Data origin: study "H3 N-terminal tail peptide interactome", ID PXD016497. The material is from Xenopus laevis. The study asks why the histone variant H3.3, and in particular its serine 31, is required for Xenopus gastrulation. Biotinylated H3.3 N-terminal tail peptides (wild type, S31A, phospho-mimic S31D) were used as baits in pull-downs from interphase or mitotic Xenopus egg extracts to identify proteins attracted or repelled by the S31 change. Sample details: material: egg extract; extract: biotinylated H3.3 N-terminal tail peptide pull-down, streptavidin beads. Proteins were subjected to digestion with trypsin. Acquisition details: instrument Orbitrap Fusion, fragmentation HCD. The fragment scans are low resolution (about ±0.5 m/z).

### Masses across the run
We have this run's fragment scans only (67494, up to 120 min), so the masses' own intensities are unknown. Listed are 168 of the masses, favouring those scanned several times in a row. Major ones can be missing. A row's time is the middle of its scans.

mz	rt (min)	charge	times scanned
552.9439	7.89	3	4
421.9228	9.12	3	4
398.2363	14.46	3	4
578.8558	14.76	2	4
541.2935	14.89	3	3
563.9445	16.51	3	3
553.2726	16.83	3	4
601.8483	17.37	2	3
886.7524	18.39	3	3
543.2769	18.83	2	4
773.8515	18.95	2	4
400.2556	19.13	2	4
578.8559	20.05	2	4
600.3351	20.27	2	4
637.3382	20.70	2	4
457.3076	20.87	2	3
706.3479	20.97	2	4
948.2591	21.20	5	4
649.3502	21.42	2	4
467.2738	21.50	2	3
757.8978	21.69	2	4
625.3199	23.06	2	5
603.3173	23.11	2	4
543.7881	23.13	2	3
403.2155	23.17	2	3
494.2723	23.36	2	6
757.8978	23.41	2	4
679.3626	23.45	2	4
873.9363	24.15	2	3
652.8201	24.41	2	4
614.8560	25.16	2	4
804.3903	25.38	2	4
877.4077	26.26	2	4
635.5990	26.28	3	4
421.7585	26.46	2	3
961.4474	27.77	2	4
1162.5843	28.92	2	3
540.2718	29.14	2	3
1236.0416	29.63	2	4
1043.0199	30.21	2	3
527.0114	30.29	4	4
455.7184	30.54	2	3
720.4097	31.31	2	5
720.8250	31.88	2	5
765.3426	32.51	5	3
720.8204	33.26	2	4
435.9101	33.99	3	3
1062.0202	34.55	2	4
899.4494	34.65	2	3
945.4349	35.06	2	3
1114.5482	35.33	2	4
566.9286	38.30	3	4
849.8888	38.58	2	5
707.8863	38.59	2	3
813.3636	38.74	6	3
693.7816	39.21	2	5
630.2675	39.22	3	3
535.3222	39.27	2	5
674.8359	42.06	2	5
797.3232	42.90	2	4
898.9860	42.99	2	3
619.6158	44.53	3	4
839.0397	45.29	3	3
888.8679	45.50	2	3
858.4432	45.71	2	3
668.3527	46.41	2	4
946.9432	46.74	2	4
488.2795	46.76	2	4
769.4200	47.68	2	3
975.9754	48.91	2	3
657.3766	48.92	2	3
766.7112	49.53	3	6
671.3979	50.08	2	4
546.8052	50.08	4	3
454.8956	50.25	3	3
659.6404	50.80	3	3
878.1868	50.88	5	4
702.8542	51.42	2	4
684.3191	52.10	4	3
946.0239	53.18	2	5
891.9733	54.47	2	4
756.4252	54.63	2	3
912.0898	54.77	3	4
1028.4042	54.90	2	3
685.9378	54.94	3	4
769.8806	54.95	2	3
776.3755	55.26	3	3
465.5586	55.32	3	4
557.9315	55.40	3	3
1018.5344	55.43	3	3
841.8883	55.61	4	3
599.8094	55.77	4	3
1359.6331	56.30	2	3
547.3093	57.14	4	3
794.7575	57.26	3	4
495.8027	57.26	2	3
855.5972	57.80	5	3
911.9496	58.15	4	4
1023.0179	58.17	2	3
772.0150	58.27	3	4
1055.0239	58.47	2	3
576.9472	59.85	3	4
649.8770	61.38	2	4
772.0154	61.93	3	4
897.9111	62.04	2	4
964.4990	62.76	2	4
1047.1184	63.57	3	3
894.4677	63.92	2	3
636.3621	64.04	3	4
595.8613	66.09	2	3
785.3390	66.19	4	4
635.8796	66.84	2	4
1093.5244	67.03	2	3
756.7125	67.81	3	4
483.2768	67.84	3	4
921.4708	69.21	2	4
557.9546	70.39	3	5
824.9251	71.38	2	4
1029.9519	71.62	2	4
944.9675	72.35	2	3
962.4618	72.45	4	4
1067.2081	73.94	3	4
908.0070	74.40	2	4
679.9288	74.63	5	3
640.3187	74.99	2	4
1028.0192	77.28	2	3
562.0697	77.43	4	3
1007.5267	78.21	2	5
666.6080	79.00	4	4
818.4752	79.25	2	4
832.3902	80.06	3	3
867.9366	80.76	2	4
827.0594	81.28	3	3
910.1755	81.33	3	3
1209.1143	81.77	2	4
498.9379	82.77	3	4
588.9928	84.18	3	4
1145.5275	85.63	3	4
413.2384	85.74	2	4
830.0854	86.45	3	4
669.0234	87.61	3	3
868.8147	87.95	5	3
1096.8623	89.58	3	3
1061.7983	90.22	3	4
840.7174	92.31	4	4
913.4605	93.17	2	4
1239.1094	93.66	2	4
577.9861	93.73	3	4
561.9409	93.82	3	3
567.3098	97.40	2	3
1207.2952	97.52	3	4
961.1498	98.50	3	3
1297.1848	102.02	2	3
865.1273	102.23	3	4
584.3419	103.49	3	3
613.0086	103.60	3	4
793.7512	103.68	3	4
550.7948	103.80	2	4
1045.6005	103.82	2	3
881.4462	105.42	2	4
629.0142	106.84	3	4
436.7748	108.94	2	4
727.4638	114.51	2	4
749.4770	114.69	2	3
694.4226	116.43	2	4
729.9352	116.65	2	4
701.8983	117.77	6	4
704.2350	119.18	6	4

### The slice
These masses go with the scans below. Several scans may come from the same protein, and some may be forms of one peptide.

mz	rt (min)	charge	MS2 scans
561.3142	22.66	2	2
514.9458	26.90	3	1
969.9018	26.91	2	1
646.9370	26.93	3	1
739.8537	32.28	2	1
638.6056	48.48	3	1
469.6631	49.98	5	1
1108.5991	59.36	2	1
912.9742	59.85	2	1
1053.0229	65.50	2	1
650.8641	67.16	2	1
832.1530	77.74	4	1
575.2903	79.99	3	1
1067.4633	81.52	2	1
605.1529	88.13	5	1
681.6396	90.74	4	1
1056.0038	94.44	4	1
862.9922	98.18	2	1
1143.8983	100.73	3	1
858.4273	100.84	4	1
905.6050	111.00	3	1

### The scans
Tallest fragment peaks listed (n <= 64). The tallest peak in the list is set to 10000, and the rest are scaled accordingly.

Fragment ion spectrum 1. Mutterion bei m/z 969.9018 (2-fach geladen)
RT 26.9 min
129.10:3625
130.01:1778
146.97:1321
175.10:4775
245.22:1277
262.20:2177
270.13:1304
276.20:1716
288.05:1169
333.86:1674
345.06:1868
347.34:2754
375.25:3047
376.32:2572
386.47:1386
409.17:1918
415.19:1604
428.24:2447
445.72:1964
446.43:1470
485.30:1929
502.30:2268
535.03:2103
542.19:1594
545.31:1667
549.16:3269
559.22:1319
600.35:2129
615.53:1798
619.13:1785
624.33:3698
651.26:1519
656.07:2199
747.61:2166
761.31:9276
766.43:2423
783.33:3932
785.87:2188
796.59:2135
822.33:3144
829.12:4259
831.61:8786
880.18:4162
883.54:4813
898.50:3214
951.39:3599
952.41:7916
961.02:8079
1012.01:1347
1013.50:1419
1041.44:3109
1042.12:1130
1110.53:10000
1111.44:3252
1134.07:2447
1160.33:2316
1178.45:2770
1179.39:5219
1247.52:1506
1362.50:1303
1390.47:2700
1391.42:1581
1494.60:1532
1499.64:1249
Ions assigned: y1 at 146.97; y3 at 347.34; y5 at 549.16; y7 at 761.31; y8 at 898.50; y9 at 1013.50; y10 at 1110.53; y11 at 1247.52; y11 2+ at 624.33; y12 at 1362.50; y13 2+ at 747.61; y16 2+ at 883.54; b2 at 288.05; b3 at 345.06; b4 at 446.43; b7 at 829.12; b9 at 1041.44; b10 at 1178.45; b12 at 1390.47; y1-H2O at 129.10; y11-H2O 2+ at 615.53; b2-H2O at 270.13; b4-H2O at 428.24; b5-H2O at 559.22; b10-H2O at 1160.33; precursor-H2O 2+ at 961.02; y10 isotope at 1111.44; b12 isotope at 1391.42
Proposed peptide: [Acetyl]-MNGTMDHPDHPDSDSIK 99%

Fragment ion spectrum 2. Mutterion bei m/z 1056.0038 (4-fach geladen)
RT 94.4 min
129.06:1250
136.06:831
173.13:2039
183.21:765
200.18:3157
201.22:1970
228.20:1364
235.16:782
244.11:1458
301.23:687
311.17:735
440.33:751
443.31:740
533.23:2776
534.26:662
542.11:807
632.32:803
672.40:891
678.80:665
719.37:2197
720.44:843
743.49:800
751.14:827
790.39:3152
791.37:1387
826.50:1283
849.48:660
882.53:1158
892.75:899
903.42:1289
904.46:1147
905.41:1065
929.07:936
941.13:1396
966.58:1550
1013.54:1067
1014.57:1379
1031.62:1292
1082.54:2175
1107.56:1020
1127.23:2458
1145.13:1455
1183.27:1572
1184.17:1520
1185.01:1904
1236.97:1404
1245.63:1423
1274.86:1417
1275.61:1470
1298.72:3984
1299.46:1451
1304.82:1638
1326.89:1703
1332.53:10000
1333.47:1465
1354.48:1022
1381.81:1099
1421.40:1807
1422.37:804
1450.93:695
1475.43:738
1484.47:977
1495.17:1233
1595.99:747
Ions assigned: y3 2+ at 173.13; y5 at 533.23; y6 at 632.32; y7 at 719.37; y8 at 790.39; y9 at 903.42; y10 at 1031.62; y21 2+ at 1183.27; y23 2+ at 1304.82; y34 3+ at 1274.86; b2 at 228.20; b14 2+ at 751.14; b17 2+ at 929.07; b25 2+ at 1421.40; b26 2+ at 1495.17; b28 2+ at 1595.99; y9-H2O 2+ at 443.31; y10-H2O at 1013.54; y10-NH3 at 1014.57; b3-H2O at 311.17; b10-H2O at 966.58; a2 at 200.18; a3 at 301.23; y5 isotope at 534.26; y7 isotope at 720.44; y8 isotope at 791.37
Proposed peptide: NLTANGVASREEEEINEIQEDDRDLFSDQLASVGMLGR 90%

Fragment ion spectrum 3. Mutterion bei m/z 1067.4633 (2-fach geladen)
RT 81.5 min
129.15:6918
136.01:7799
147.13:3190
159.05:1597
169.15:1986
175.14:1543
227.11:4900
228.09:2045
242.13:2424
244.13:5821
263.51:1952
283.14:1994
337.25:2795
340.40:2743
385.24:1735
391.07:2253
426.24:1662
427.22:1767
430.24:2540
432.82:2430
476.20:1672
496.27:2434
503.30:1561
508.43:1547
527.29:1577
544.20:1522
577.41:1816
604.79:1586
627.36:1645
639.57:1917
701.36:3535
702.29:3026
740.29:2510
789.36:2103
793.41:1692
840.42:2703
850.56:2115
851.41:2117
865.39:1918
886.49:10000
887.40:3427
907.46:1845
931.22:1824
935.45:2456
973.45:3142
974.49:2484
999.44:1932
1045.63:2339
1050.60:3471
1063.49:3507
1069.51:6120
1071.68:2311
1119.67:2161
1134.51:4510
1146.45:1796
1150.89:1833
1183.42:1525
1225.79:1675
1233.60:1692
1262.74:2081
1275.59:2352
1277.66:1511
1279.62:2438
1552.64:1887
Ions assigned: nothing assigned
Proposed peptide: none found

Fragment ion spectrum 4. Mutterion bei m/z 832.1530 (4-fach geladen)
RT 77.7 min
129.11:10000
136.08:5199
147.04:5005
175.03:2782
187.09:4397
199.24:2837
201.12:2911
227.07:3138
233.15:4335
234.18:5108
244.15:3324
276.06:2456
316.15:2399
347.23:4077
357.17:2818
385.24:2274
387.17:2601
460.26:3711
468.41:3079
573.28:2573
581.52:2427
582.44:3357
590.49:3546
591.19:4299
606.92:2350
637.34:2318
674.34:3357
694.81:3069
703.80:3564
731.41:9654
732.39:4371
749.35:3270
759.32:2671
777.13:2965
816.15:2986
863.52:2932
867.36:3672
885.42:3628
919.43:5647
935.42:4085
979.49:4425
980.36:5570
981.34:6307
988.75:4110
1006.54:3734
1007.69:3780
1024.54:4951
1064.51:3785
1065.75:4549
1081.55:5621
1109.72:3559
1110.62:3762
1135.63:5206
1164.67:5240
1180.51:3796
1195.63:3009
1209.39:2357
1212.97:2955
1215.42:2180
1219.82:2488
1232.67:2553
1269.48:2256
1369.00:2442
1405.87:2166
Ions assigned: y1 at 147.04; y2 at 234.18; y3 at 347.23; y4 at 460.26; y5 at 573.28; y6 at 674.34; y7 at 731.41; y9 at 919.43; y10 at 1006.54; y12 at 1164.67; b9 at 979.49; b14 2+ at 777.13; b19 2+ at 1024.54; b25 2+ at 1232.67; y1-H2O at 129.11; y17-H2O 2+ at 759.32; y22 2+ or b21 2+ at 1081.55; y7 isotope at 732.39
Proposed peptide: KEAESCDCLQGFQLTHSLGGGTGSGMGTLLISK 99%

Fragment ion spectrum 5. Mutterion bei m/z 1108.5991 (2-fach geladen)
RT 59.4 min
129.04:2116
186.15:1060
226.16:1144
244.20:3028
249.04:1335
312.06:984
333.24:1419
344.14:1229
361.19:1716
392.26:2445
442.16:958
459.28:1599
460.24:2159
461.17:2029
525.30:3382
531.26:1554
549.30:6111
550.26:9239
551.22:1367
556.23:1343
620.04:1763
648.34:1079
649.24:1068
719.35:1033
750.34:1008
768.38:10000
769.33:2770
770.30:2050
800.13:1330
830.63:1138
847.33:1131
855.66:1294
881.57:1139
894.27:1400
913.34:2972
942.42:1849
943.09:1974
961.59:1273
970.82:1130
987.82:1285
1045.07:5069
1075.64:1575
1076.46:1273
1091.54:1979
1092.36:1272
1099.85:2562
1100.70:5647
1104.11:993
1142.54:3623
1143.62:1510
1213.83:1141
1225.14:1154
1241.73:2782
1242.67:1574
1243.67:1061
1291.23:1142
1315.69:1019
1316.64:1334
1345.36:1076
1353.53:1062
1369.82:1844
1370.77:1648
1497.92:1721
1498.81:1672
Ions assigned: y3 at 333.24; y10 at 1142.54; y11 at 1241.73; y12 at 1369.82; y13 at 1497.92; y16 2+ at 913.34; b3 at 392.26; b6 at 719.35; b7 at 847.33; y1-H2O at 129.04; precursor-H2O 2+ at 1099.85; y10 isotope at 1143.62; y11 isotope at 1242.67; y12 isotope at 1370.77
Proposed peptide: LYDIDVQKVNTLIRPDGEK 90%

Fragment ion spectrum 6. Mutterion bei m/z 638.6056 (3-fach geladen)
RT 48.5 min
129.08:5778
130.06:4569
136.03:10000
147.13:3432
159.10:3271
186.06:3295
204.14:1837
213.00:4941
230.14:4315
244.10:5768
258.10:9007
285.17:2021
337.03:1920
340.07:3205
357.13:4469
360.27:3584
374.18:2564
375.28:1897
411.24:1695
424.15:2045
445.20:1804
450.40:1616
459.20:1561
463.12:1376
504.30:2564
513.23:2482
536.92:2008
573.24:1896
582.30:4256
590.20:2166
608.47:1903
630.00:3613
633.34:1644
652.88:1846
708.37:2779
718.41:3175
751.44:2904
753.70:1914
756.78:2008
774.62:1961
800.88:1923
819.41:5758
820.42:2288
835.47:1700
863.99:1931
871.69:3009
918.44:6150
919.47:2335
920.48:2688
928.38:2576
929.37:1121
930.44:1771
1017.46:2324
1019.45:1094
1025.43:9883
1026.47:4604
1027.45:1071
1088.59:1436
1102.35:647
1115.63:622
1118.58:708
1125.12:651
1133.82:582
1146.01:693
Ions assigned: nothing assigned
Proposed peptide: no reliable match

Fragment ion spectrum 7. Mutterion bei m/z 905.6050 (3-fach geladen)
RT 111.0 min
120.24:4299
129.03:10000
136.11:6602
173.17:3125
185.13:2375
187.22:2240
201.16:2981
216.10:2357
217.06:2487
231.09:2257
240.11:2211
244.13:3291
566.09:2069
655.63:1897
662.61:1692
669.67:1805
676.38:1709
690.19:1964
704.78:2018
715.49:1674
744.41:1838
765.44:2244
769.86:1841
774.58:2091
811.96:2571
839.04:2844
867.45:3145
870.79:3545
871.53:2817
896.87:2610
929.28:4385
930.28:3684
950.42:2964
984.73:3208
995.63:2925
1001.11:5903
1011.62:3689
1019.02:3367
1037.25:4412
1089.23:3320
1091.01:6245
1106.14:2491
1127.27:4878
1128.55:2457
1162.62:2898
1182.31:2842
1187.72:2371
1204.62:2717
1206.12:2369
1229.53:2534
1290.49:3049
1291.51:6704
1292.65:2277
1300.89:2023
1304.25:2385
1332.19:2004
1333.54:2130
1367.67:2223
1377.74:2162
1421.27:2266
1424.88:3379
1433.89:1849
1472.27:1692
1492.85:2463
Ions assigned: nothing assigned
Proposed peptide: no peptide assigned

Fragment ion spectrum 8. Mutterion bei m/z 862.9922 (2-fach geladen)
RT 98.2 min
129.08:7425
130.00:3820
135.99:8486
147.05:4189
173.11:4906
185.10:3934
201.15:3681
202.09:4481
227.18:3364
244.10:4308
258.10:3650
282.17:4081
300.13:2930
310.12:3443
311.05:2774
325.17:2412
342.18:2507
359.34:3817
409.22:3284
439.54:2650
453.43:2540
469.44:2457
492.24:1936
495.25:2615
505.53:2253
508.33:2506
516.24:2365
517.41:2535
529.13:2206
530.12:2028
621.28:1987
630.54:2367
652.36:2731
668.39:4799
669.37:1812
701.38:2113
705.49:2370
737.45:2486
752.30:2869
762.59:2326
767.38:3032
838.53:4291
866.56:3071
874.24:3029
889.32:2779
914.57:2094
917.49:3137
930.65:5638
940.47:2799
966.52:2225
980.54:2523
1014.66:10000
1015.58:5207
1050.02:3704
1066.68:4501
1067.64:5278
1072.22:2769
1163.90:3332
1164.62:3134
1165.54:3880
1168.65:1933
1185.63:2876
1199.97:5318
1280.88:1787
Ions assigned: y1 at 147.05; y3 at 359.34; y6 at 668.39; y7 at 767.38; y8 at 866.56; y10 at 1066.68; y12 at 1280.88; y14 2+ at 762.59; b2 at 202.09; y1-H2O at 129.08; y3-NH3 at 342.18; b2-NH3 at 185.10; b3-NH3 at 300.13; b9-H2O at 940.47; y6 isotope at 669.37
Proposed peptide: NSDQDVSLVVPLVVLK 99%

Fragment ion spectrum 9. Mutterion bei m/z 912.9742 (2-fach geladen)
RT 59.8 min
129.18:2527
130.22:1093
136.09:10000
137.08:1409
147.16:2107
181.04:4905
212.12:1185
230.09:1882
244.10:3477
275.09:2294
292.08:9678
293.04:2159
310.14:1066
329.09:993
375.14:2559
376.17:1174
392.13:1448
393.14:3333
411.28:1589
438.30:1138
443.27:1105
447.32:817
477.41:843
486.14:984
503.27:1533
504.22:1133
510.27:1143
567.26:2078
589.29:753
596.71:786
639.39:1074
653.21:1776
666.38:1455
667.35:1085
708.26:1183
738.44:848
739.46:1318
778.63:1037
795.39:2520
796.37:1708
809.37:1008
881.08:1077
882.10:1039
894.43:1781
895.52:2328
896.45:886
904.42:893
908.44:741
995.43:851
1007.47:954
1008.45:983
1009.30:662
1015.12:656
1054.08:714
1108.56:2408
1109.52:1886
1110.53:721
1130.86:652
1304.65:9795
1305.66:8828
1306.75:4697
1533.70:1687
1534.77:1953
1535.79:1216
Ions assigned: y1 at 147.16; y2 at 310.14; y3 at 438.30; y4 at 567.26; y5 at 666.38; y6 at 795.39; y7 at 894.43; y8 at 1007.47; y9 at 1108.56; y11 at 1304.65; y13 at 1533.70; b2 at 292.08; b3 at 393.14; b2-NH3 at 275.09; b3-H2O at 375.14; b4-H2O at 503.27; y9 isotope at 1109.52; y11 isotope at 1305.66; y13 isotope at 1534.77
Proposed peptide: YQTQPVTLVEVEQYK 99%

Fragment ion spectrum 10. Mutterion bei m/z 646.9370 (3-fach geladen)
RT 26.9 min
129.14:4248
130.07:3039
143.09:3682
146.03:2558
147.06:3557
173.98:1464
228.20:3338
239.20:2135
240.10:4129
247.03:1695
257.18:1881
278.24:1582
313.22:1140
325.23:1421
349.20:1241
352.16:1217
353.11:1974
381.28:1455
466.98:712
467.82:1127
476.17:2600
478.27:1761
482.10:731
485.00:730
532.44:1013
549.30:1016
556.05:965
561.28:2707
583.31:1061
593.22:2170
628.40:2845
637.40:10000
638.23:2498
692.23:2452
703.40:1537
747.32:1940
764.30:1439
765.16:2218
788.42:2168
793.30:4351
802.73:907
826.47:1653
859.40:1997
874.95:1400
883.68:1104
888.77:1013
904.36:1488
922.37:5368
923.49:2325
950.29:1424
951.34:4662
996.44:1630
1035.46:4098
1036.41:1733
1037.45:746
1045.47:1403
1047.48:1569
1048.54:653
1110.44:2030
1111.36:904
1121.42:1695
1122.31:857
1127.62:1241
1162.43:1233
The same neutral mass as scan 1, at another charge and at about the same time. Recurring here: that scan's y1, y5, y10, y13 2+ and y16 2+.
Ions assigned: y1 at 147.06; y5 at 549.30; y7 2+ at 381.28; y10 at 1110.44; y10 2+ at 556.05; y13 2+ at 747.32; y15 2+ at 826.47; y16 2+ at 883.68; b1 at 173.98; b6 at 692.23; y1-H2O at 129.14; a1 at 146.03; y10 isotope at 1111.36
Proposed peptide: [Acetyl]-MNGTMDHPDHPDSDSIK 99%

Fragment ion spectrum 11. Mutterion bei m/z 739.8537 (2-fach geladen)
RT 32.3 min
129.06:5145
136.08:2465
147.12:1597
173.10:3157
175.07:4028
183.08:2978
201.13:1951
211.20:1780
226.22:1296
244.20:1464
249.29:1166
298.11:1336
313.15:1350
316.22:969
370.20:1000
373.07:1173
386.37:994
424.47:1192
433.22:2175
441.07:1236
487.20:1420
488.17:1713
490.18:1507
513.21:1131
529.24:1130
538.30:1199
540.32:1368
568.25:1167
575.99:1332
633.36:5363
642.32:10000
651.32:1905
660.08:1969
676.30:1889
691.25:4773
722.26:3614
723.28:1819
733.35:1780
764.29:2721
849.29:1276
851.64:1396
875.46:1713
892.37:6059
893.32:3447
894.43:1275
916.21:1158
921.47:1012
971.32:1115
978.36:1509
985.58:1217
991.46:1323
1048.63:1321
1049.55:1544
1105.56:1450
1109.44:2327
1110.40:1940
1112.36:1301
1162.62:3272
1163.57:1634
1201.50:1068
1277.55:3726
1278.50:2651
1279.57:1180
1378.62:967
Ions assigned: y1 at 175.07; y3 at 433.22; y5 at 633.36; y6 at 764.29; y7 at 892.37; y8 at 991.46; y9 at 1048.63; y10 at 1105.56; y11 at 1162.62; y12 at 1277.55; y13 at 1378.62; b2 at 201.13; b3 at 316.22; b4 at 373.07; b6 at 487.20; y4-NH3 at 529.24; b2-H2O at 183.08; b3-H2O at 298.11; b7-H2O at 568.25; a2 at 173.10; y7 isotope at 893.32; y11 isotope at 1163.57; y12 isotope at 1278.50
Proposed peptide: VTDGGGVQMSIEER selected as M+1 99%

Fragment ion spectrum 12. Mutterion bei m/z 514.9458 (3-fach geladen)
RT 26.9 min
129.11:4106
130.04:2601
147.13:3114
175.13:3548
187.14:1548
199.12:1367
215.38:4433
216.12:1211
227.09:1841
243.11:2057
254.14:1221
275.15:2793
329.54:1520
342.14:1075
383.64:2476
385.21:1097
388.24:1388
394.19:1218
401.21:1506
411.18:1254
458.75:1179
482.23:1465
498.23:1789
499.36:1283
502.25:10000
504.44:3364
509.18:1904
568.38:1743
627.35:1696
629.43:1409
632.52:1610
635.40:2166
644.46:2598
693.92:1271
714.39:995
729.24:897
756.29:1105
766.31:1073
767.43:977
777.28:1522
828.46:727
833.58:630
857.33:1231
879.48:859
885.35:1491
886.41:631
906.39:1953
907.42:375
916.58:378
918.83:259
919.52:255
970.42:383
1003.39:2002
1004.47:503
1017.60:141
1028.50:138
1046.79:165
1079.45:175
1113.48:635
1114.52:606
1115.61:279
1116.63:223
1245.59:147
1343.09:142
Ions assigned: y1 at 175.13; y3 2+ at 215.38; y6 2+ at 394.19; y7 at 916.58; y7 2+ at 458.75; y10 2+ at 644.46; y11 3+ at 482.23; b3 at 385.21; b4 at 498.23; b5 at 627.35; b6 at 756.29; b7 at 885.35; b9 at 1113.48; b10 2+ or y10-H2O 2+ at 635.40; precursor-H2O 3+ at 509.18; b7 isotope at 886.41
Proposed peptide: VRELEEELDRVR 99%

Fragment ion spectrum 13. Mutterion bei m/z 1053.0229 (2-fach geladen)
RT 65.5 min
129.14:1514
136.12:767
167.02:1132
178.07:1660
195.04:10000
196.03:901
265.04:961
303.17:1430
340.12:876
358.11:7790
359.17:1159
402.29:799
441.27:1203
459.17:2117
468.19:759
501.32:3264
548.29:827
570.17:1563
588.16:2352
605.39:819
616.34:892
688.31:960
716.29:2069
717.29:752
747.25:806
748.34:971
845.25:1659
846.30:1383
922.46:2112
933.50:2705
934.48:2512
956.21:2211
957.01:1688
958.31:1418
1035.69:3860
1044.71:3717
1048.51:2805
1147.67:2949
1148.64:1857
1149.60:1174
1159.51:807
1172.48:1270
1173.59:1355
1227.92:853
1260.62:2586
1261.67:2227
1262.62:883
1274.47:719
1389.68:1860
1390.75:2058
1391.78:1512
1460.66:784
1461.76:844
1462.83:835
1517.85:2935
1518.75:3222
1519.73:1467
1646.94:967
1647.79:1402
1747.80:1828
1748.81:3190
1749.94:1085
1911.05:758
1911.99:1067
Ions assigned: y2 at 303.17; y3 at 402.29; y4 at 501.32; y5 at 616.34; y6 at 747.25; y8 at 933.50; y9 at 1048.51; y10 at 1147.67; y11 at 1260.62; y12 at 1389.68; y13 at 1460.66; y14 at 1517.85; y15 at 1646.94; y16 at 1747.80; y17 at 1911.05; y17 2+ at 956.21; b2 at 195.04; b3 at 358.11; b4 at 459.17; b5 at 588.16; b7 at 716.29; b8 at 845.25; b9 at 958.31; b11 at 1172.48; y1-H2O at 129.14; b2-NH3 at 178.07; b3-H2O at 340.12; b4-H2O at 441.27; b5-H2O at 570.17; a2 at 167.02; a7 at 688.31; imm. Y at 136.12; b3 isotope at 359.17; b7 isotope at 717.29; y10 isotope at 1148.64; y11 isotope at 1261.67; y14 isotope at 1518.75; y17 isotope at 1911.99
Proposed peptide: GHYTEGAELVDSVMDVVRK 99%

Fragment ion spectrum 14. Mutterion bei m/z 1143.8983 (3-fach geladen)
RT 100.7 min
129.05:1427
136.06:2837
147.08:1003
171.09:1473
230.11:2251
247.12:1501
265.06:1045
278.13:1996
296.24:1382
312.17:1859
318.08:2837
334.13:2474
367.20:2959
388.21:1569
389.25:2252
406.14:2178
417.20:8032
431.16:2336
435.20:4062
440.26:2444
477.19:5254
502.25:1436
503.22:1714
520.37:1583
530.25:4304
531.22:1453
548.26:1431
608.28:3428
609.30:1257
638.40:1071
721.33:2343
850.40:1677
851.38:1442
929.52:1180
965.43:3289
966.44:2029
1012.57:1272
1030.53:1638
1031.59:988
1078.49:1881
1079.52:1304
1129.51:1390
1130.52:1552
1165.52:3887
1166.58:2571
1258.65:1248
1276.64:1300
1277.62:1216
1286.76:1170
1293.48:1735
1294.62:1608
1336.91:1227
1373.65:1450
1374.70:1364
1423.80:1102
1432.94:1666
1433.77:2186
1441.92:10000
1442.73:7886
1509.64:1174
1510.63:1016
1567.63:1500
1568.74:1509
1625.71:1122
Ions assigned: y1 at 147.08; y2 at 278.13; y3 at 406.14; y4 at 477.19; y5 at 608.28; y6 at 721.33; y7 at 850.40; y8 at 965.43; y9 at 1078.49; y10 at 1165.52; y11 at 1293.48; y13 at 1509.64; y24 2+ at 1336.91; y26 2+ at 1441.92; b2 at 171.09; b3 at 334.13; b4 at 435.20; b5 at 548.26; y1-H2O at 129.05; y3-H2O at 388.21; b4-H2O at 417.20; b5-H2O at 530.25; imm. Y at 136.06; b5-H2O isotope at 531.22; y5 isotope at 609.30; y8 isotope at 966.44; y10 isotope at 1166.58; y11 isotope at 1294.62; y13 isotope at 1510.63
Proposed peptide: VAYTIPITKPTSGFTVEDSEQSLDELMAQMK 99%

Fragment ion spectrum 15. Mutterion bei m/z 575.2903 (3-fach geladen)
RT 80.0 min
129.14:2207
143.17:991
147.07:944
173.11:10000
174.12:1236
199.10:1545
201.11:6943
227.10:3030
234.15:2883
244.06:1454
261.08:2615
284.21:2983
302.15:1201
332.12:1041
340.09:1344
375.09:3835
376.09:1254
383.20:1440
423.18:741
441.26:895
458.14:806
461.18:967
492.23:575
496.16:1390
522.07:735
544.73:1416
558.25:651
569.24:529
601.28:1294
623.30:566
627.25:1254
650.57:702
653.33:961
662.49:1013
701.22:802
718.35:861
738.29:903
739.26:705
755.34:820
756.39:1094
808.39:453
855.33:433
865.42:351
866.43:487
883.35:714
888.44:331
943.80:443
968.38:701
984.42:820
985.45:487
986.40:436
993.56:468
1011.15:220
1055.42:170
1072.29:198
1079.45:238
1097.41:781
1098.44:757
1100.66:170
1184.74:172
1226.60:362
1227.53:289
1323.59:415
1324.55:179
Ions assigned: y1 at 147.07; y2 at 234.15; y4 at 496.16; y5 at 627.25; y6 at 755.34; y7 at 883.35; y8 at 984.42; y10 at 1226.60; y11 at 1323.59; y11 2+ at 662.49; b2 at 201.11; b3 at 302.15; y1-H2O at 129.14; y3-NH3 at 332.12; y6-NH3 at 738.29; y7-H2O at 865.42; y7-NH3 at 866.43; y11-H2O 2+ at 653.33; b3-H2O at 284.21; b4-H2O at 383.20; a2 at 173.11; precursor-H2O 3+ at 569.24; y8 isotope at 985.45; y10 isotope at 1227.53; y11 isotope at 1324.55
Proposed peptide: SLTVPELTQQMFDSK 99%

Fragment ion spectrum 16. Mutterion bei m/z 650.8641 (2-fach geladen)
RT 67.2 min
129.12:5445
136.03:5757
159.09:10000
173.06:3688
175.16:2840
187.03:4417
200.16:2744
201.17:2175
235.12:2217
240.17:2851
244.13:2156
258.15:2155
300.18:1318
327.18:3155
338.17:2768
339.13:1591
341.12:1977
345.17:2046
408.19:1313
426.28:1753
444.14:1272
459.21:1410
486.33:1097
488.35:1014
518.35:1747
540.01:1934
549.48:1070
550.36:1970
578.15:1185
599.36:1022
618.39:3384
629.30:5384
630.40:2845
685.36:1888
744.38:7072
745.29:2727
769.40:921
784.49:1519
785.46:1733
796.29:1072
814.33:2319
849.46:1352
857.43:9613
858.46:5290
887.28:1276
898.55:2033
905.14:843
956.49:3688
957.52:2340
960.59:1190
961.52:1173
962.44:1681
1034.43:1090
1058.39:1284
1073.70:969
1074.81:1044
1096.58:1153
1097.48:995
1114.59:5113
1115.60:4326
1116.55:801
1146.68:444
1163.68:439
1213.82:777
Ions assigned: y1 at 175.16; y4 at 459.21; y6 at 629.30; y7 at 744.38; y8 at 857.43; y9 at 956.49; y11 at 1114.59; y12 at 1213.82; b2 at 187.03; b3 at 244.13; b5 at 444.14; y11-H2O at 1096.58; b5-H2O at 426.28; a2 at 159.09; b4-H2O or y3-H2O at 327.18; b4 or y3 at 345.17; y6 isotope at 630.40; y7 isotope at 745.29; y8 isotope at 858.46; y9 isotope at 957.52; y11-H2O isotope at 1097.48; y11 isotope at 1115.60
Proposed peptide: SVGTVLDGLNIGR 99%

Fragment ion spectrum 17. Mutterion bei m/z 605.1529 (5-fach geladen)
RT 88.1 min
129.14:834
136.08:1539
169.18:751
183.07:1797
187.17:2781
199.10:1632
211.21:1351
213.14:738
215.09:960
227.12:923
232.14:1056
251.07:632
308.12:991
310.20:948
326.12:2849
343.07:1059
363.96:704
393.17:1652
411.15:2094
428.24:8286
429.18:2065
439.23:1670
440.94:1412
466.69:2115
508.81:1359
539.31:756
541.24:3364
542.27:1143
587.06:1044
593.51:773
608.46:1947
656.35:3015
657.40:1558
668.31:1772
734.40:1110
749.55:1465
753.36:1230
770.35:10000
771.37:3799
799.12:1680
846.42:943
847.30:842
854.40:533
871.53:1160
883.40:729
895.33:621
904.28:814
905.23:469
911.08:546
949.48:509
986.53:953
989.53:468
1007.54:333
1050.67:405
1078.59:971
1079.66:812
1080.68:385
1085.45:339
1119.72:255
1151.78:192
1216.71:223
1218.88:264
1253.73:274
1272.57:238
Ions assigned: y6 at 734.40; y7 at 871.53; y8 at 986.53; y9 at 1085.45; y13 2+ at 749.55; y14 2+ at 799.12; y16 2+ at 904.28; b2 at 227.12; b4 at 411.15; b8 2+ at 440.94; b10 at 1078.59; b11 2+ at 608.46; y1-H2O at 129.14; y2-NH3 at 187.17; y7-NH3 at 854.40; y11-H2O at 1253.73; b4-H2O at 393.17; a2 at 199.10; a10 at 1050.67; b10 isotope at 1079.66
Proposed peptide: PELAVDRVVVHPLVLLSVVDHFNRIGK 99%

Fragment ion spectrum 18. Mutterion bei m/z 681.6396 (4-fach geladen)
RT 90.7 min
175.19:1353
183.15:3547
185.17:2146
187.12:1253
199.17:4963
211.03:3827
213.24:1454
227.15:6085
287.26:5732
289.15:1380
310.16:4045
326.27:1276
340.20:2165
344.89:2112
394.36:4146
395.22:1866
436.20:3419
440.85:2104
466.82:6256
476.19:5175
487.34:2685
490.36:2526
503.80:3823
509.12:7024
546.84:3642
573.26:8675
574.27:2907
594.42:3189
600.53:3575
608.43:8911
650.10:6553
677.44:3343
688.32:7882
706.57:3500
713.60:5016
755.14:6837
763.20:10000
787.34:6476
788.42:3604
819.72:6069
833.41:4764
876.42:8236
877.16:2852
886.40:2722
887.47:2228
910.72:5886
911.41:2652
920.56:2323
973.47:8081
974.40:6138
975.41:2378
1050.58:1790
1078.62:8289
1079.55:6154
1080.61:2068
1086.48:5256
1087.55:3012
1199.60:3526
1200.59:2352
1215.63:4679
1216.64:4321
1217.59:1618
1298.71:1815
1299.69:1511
Against scan 17, the neutral mass is about 298.20 Da lighter. Recurring here: that scan's b2, b8 2+, b10 and b11 2+. Shifted by that mass, divided by the ion's charge: scan 17's y6 to 436.20 (y3 here), y7 to 573.26 (y4 here), y8 to 688.32 (y5 here), y9 to 787.34 (y6 here), y13 2+ to 600.53 (y10 2+ here).
Ions assigned: y1 at 175.19; y2 at 289.15; y3 at 436.20; y4 at 573.26; y4 2+ at 287.26; y5 at 688.32; y5 2+ at 344.89; y6 at 787.34; y6 2+ at 394.36; y7 at 886.40; y8 at 973.47; y8 2+ at 487.34; y9 at 1086.48; y10 at 1199.60; y10 2+ at 600.53; y11 at 1298.71; y12 2+ at 706.57; y13 2+ at 755.14; y13 3+ at 503.80; y22 3+ at 833.41; b2 at 227.15; b3 at 340.20; b8 2+ at 440.85; b9 2+ at 490.36; b10 at 1078.62; b11 at 1215.63; b11 2+ at 608.43; b13 2+ at 713.60; b13 3+ at 476.19; b14 2+ at 763.20; b14 3+ at 509.12; b15 2+ at 819.72; b15 3+ at 546.84; a2 at 199.17; y23 3+ or b16 2+ at 876.42; a10 or y18 2+ at 1050.58; precursor-H2O 4+ at 677.44; y4 isotope at 574.27; y6 isotope at 788.42; y8 isotope at 974.40; b10 isotope at 1079.55; y9 isotope at 1087.55; y10 isotope at 1200.59; b11 isotope at 1216.64; y11 isotope at 1299.69
Proposed peptide: PELAVDRVVVHPLVLLSVVDHFNR 99%

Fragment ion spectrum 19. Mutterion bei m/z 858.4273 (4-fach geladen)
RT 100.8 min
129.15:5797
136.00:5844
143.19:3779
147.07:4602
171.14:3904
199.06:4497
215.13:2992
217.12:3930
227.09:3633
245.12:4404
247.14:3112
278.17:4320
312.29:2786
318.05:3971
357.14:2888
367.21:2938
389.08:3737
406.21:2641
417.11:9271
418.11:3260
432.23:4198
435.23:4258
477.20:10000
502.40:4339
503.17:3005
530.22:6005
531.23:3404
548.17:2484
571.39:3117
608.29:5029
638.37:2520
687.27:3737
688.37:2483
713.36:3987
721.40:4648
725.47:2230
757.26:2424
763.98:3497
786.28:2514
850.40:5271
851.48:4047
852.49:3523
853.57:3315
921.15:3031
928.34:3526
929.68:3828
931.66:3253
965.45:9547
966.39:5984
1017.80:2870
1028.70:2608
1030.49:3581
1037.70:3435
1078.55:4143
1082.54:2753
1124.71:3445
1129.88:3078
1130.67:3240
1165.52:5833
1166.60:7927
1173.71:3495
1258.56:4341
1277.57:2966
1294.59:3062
Ions assigned: y1 at 147.07; y2 at 278.17; y3 at 406.21; y4 at 477.20; y5 at 608.29; y6 at 721.40; y7 at 850.40; y8 at 965.45; y9 at 1078.55; y10 at 1165.52; y21 2+ at 1173.71; b2 at 171.14; b4 at 435.23; b5 at 548.17; a2 at 143.19; y23-NH3 2+ or y23-H2O 2+ at 1277.57; imm. Y at 136.00; y8 isotope at 966.39
Proposed peptide: VAYTIPITKPTSGFTVEDSEQSLDELMAQMK selected as M+1 90%

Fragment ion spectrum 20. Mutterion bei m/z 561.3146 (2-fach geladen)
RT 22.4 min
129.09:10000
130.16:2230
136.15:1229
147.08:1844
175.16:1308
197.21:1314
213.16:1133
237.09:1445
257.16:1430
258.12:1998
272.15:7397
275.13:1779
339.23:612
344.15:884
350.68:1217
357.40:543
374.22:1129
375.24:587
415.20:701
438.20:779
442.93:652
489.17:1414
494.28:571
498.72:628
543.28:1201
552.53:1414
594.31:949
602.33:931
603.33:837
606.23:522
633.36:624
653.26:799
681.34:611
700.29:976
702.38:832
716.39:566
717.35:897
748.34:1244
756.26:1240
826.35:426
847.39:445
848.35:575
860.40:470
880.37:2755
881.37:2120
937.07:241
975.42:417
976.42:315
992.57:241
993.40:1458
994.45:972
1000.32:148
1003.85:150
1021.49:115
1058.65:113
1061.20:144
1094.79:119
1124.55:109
Ions assigned: y1 at 147.08; y2 at 275.13; y3 at 374.22; y4 at 489.17; y5 at 602.33; y6 at 717.35; y7 at 880.37; y8 at 993.40; b5 at 633.36; b6 at 748.34; b7 at 847.39; y1-H2O at 129.09; y2-H2O at 257.16; y2-NH3 at 258.12; y6-NH3 at 700.29; precursor-H2O 2+ at 552.53; imm. Y at 136.15; y8 isotope at 994.45
Proposed peptide: KLYDIDVQK 99%

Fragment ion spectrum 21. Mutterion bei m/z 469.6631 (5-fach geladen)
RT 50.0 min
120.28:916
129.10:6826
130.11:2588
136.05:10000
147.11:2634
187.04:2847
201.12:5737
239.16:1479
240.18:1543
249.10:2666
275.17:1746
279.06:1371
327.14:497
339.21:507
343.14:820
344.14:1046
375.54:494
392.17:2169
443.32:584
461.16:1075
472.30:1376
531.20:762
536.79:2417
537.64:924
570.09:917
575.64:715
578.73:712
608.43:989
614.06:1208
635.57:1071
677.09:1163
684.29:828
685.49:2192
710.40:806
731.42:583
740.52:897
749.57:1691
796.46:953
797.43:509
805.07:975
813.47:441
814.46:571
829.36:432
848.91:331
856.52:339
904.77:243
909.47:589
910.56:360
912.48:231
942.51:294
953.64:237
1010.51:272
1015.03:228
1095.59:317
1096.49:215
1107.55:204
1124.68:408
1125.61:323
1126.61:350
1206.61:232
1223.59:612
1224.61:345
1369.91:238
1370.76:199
Relative to scan 5, this peptide measures about 128.10 Da heavier. The peaks in common include that scan's b3. Moved by the same mass: that scan's y3 to 461.16 (y4 here), y11 to 1369.91 (y12 here).
Ions assigned: y1 at 147.11; y2 at 275.17; y4 at 461.16; y10 2+ at 578.73; y12 at 1369.91; y12 2+ at 685.49; y14 2+ at 813.47; y16 3+ at 614.06; b3 at 392.17; y1-H2O at 129.10; y4-H2O at 443.32; y13-H2O 2+ at 740.52; a2 at 249.10; y13 2+ or b13-H2O 2+ at 749.57; imm. Y at 136.05; y12 isotope at 1370.76
Proposed peptide: LYDIDVQKVNTLIRPDGEKK 99%

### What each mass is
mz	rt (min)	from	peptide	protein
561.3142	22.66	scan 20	KLYDIDVQK	rpl23a.L
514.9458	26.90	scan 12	VRELEEELDRVR	uba5
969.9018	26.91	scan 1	[Acetyl]-MNGTMDHPDHPDSDSIK	cugbp1-b
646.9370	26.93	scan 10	[Acetyl]-MNGTMDHPDHPDSDSIK	cugbp1-b
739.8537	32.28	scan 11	VTDGGGVQMSIEER selected as M+1	Supervillin isoform X1 (A0A8J1L1B5)
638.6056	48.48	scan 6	unknown	-
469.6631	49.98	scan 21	LYDIDVQKVNTLIRPDGEKK	rpl23a.L
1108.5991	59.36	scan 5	LYDIDVQKVNTLIRPDGEK	rpl23a.L
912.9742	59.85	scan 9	YQTQPVTLVEVEQYK	Supervillin isoform X1 (A0A8J1L1B5)
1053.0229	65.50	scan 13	GHYTEGAELVDSVMDVVRK	a variant or close relative of tubb4
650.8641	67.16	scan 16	SVGTVLDGLNIGR	Supervillin isoform X1 (A0A8J1L1B5)
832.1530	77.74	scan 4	KEAESCDCLQGFQLTHSLGGGTGSGMGTLLISK	tubb4 (or a close relative)
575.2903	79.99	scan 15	SLTVPELTQQMFDSK	a variant or close relative of tubb4
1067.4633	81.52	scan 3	unknown	-
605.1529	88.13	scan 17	PELAVDRVVVHPLVLLSVVDHFNRIGK	psmd7.L
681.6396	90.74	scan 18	PELAVDRVVVHPLVLLSVVDHFNR	psmd7.L
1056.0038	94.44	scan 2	NLTANGVASREEEEINEIQEDDRDLFSDQLASVGMLGR	xpo4
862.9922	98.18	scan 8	NSDQDVSLVVPLVVLK	cmtr1.L
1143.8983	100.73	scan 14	VAYTIPITKPTSGFTVEDSEQSLDELMAQMK	uba5
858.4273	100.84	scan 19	VAYTIPITKPTSGFTVEDSEQSLDELMAQMK selected as M+1	uba5
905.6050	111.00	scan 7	unknown	-

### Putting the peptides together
- Scans 4, 13 and 15: 3 peptides of Tubulin beta-4 chain (tubb4, P30883) or of its close relatives.
- Scans 5, 20 and 21: 3 peptides of Large ribosomal subunit protein uL23 (rpl23a.L, A0A1L8H4S4). These scans cover residues 114-134 of its 155 residues.
- Scans 9, 11 and 16: 3 peptides of Supervillin isoform X1 (LOC108719847, A0A8J1L1B5). These scans cover residues 885-899, 1274-1287 and 1820-1832 of its 2310 residues.
- Scans 12, 14 and 19: 2 peptides of Ubiquitin-like modifier-activating enzyme 5 (uba5, Q3KQ23). These scans cover residues 12-23 and 365-395 of its 397 residues.
- Scans 17 and 18: 2 peptides of 26S proteasome non-ATPase regulatory subunit 7 (psmd7.L, Q66IY6). These scans cover residues 2-28 of its 320 residues.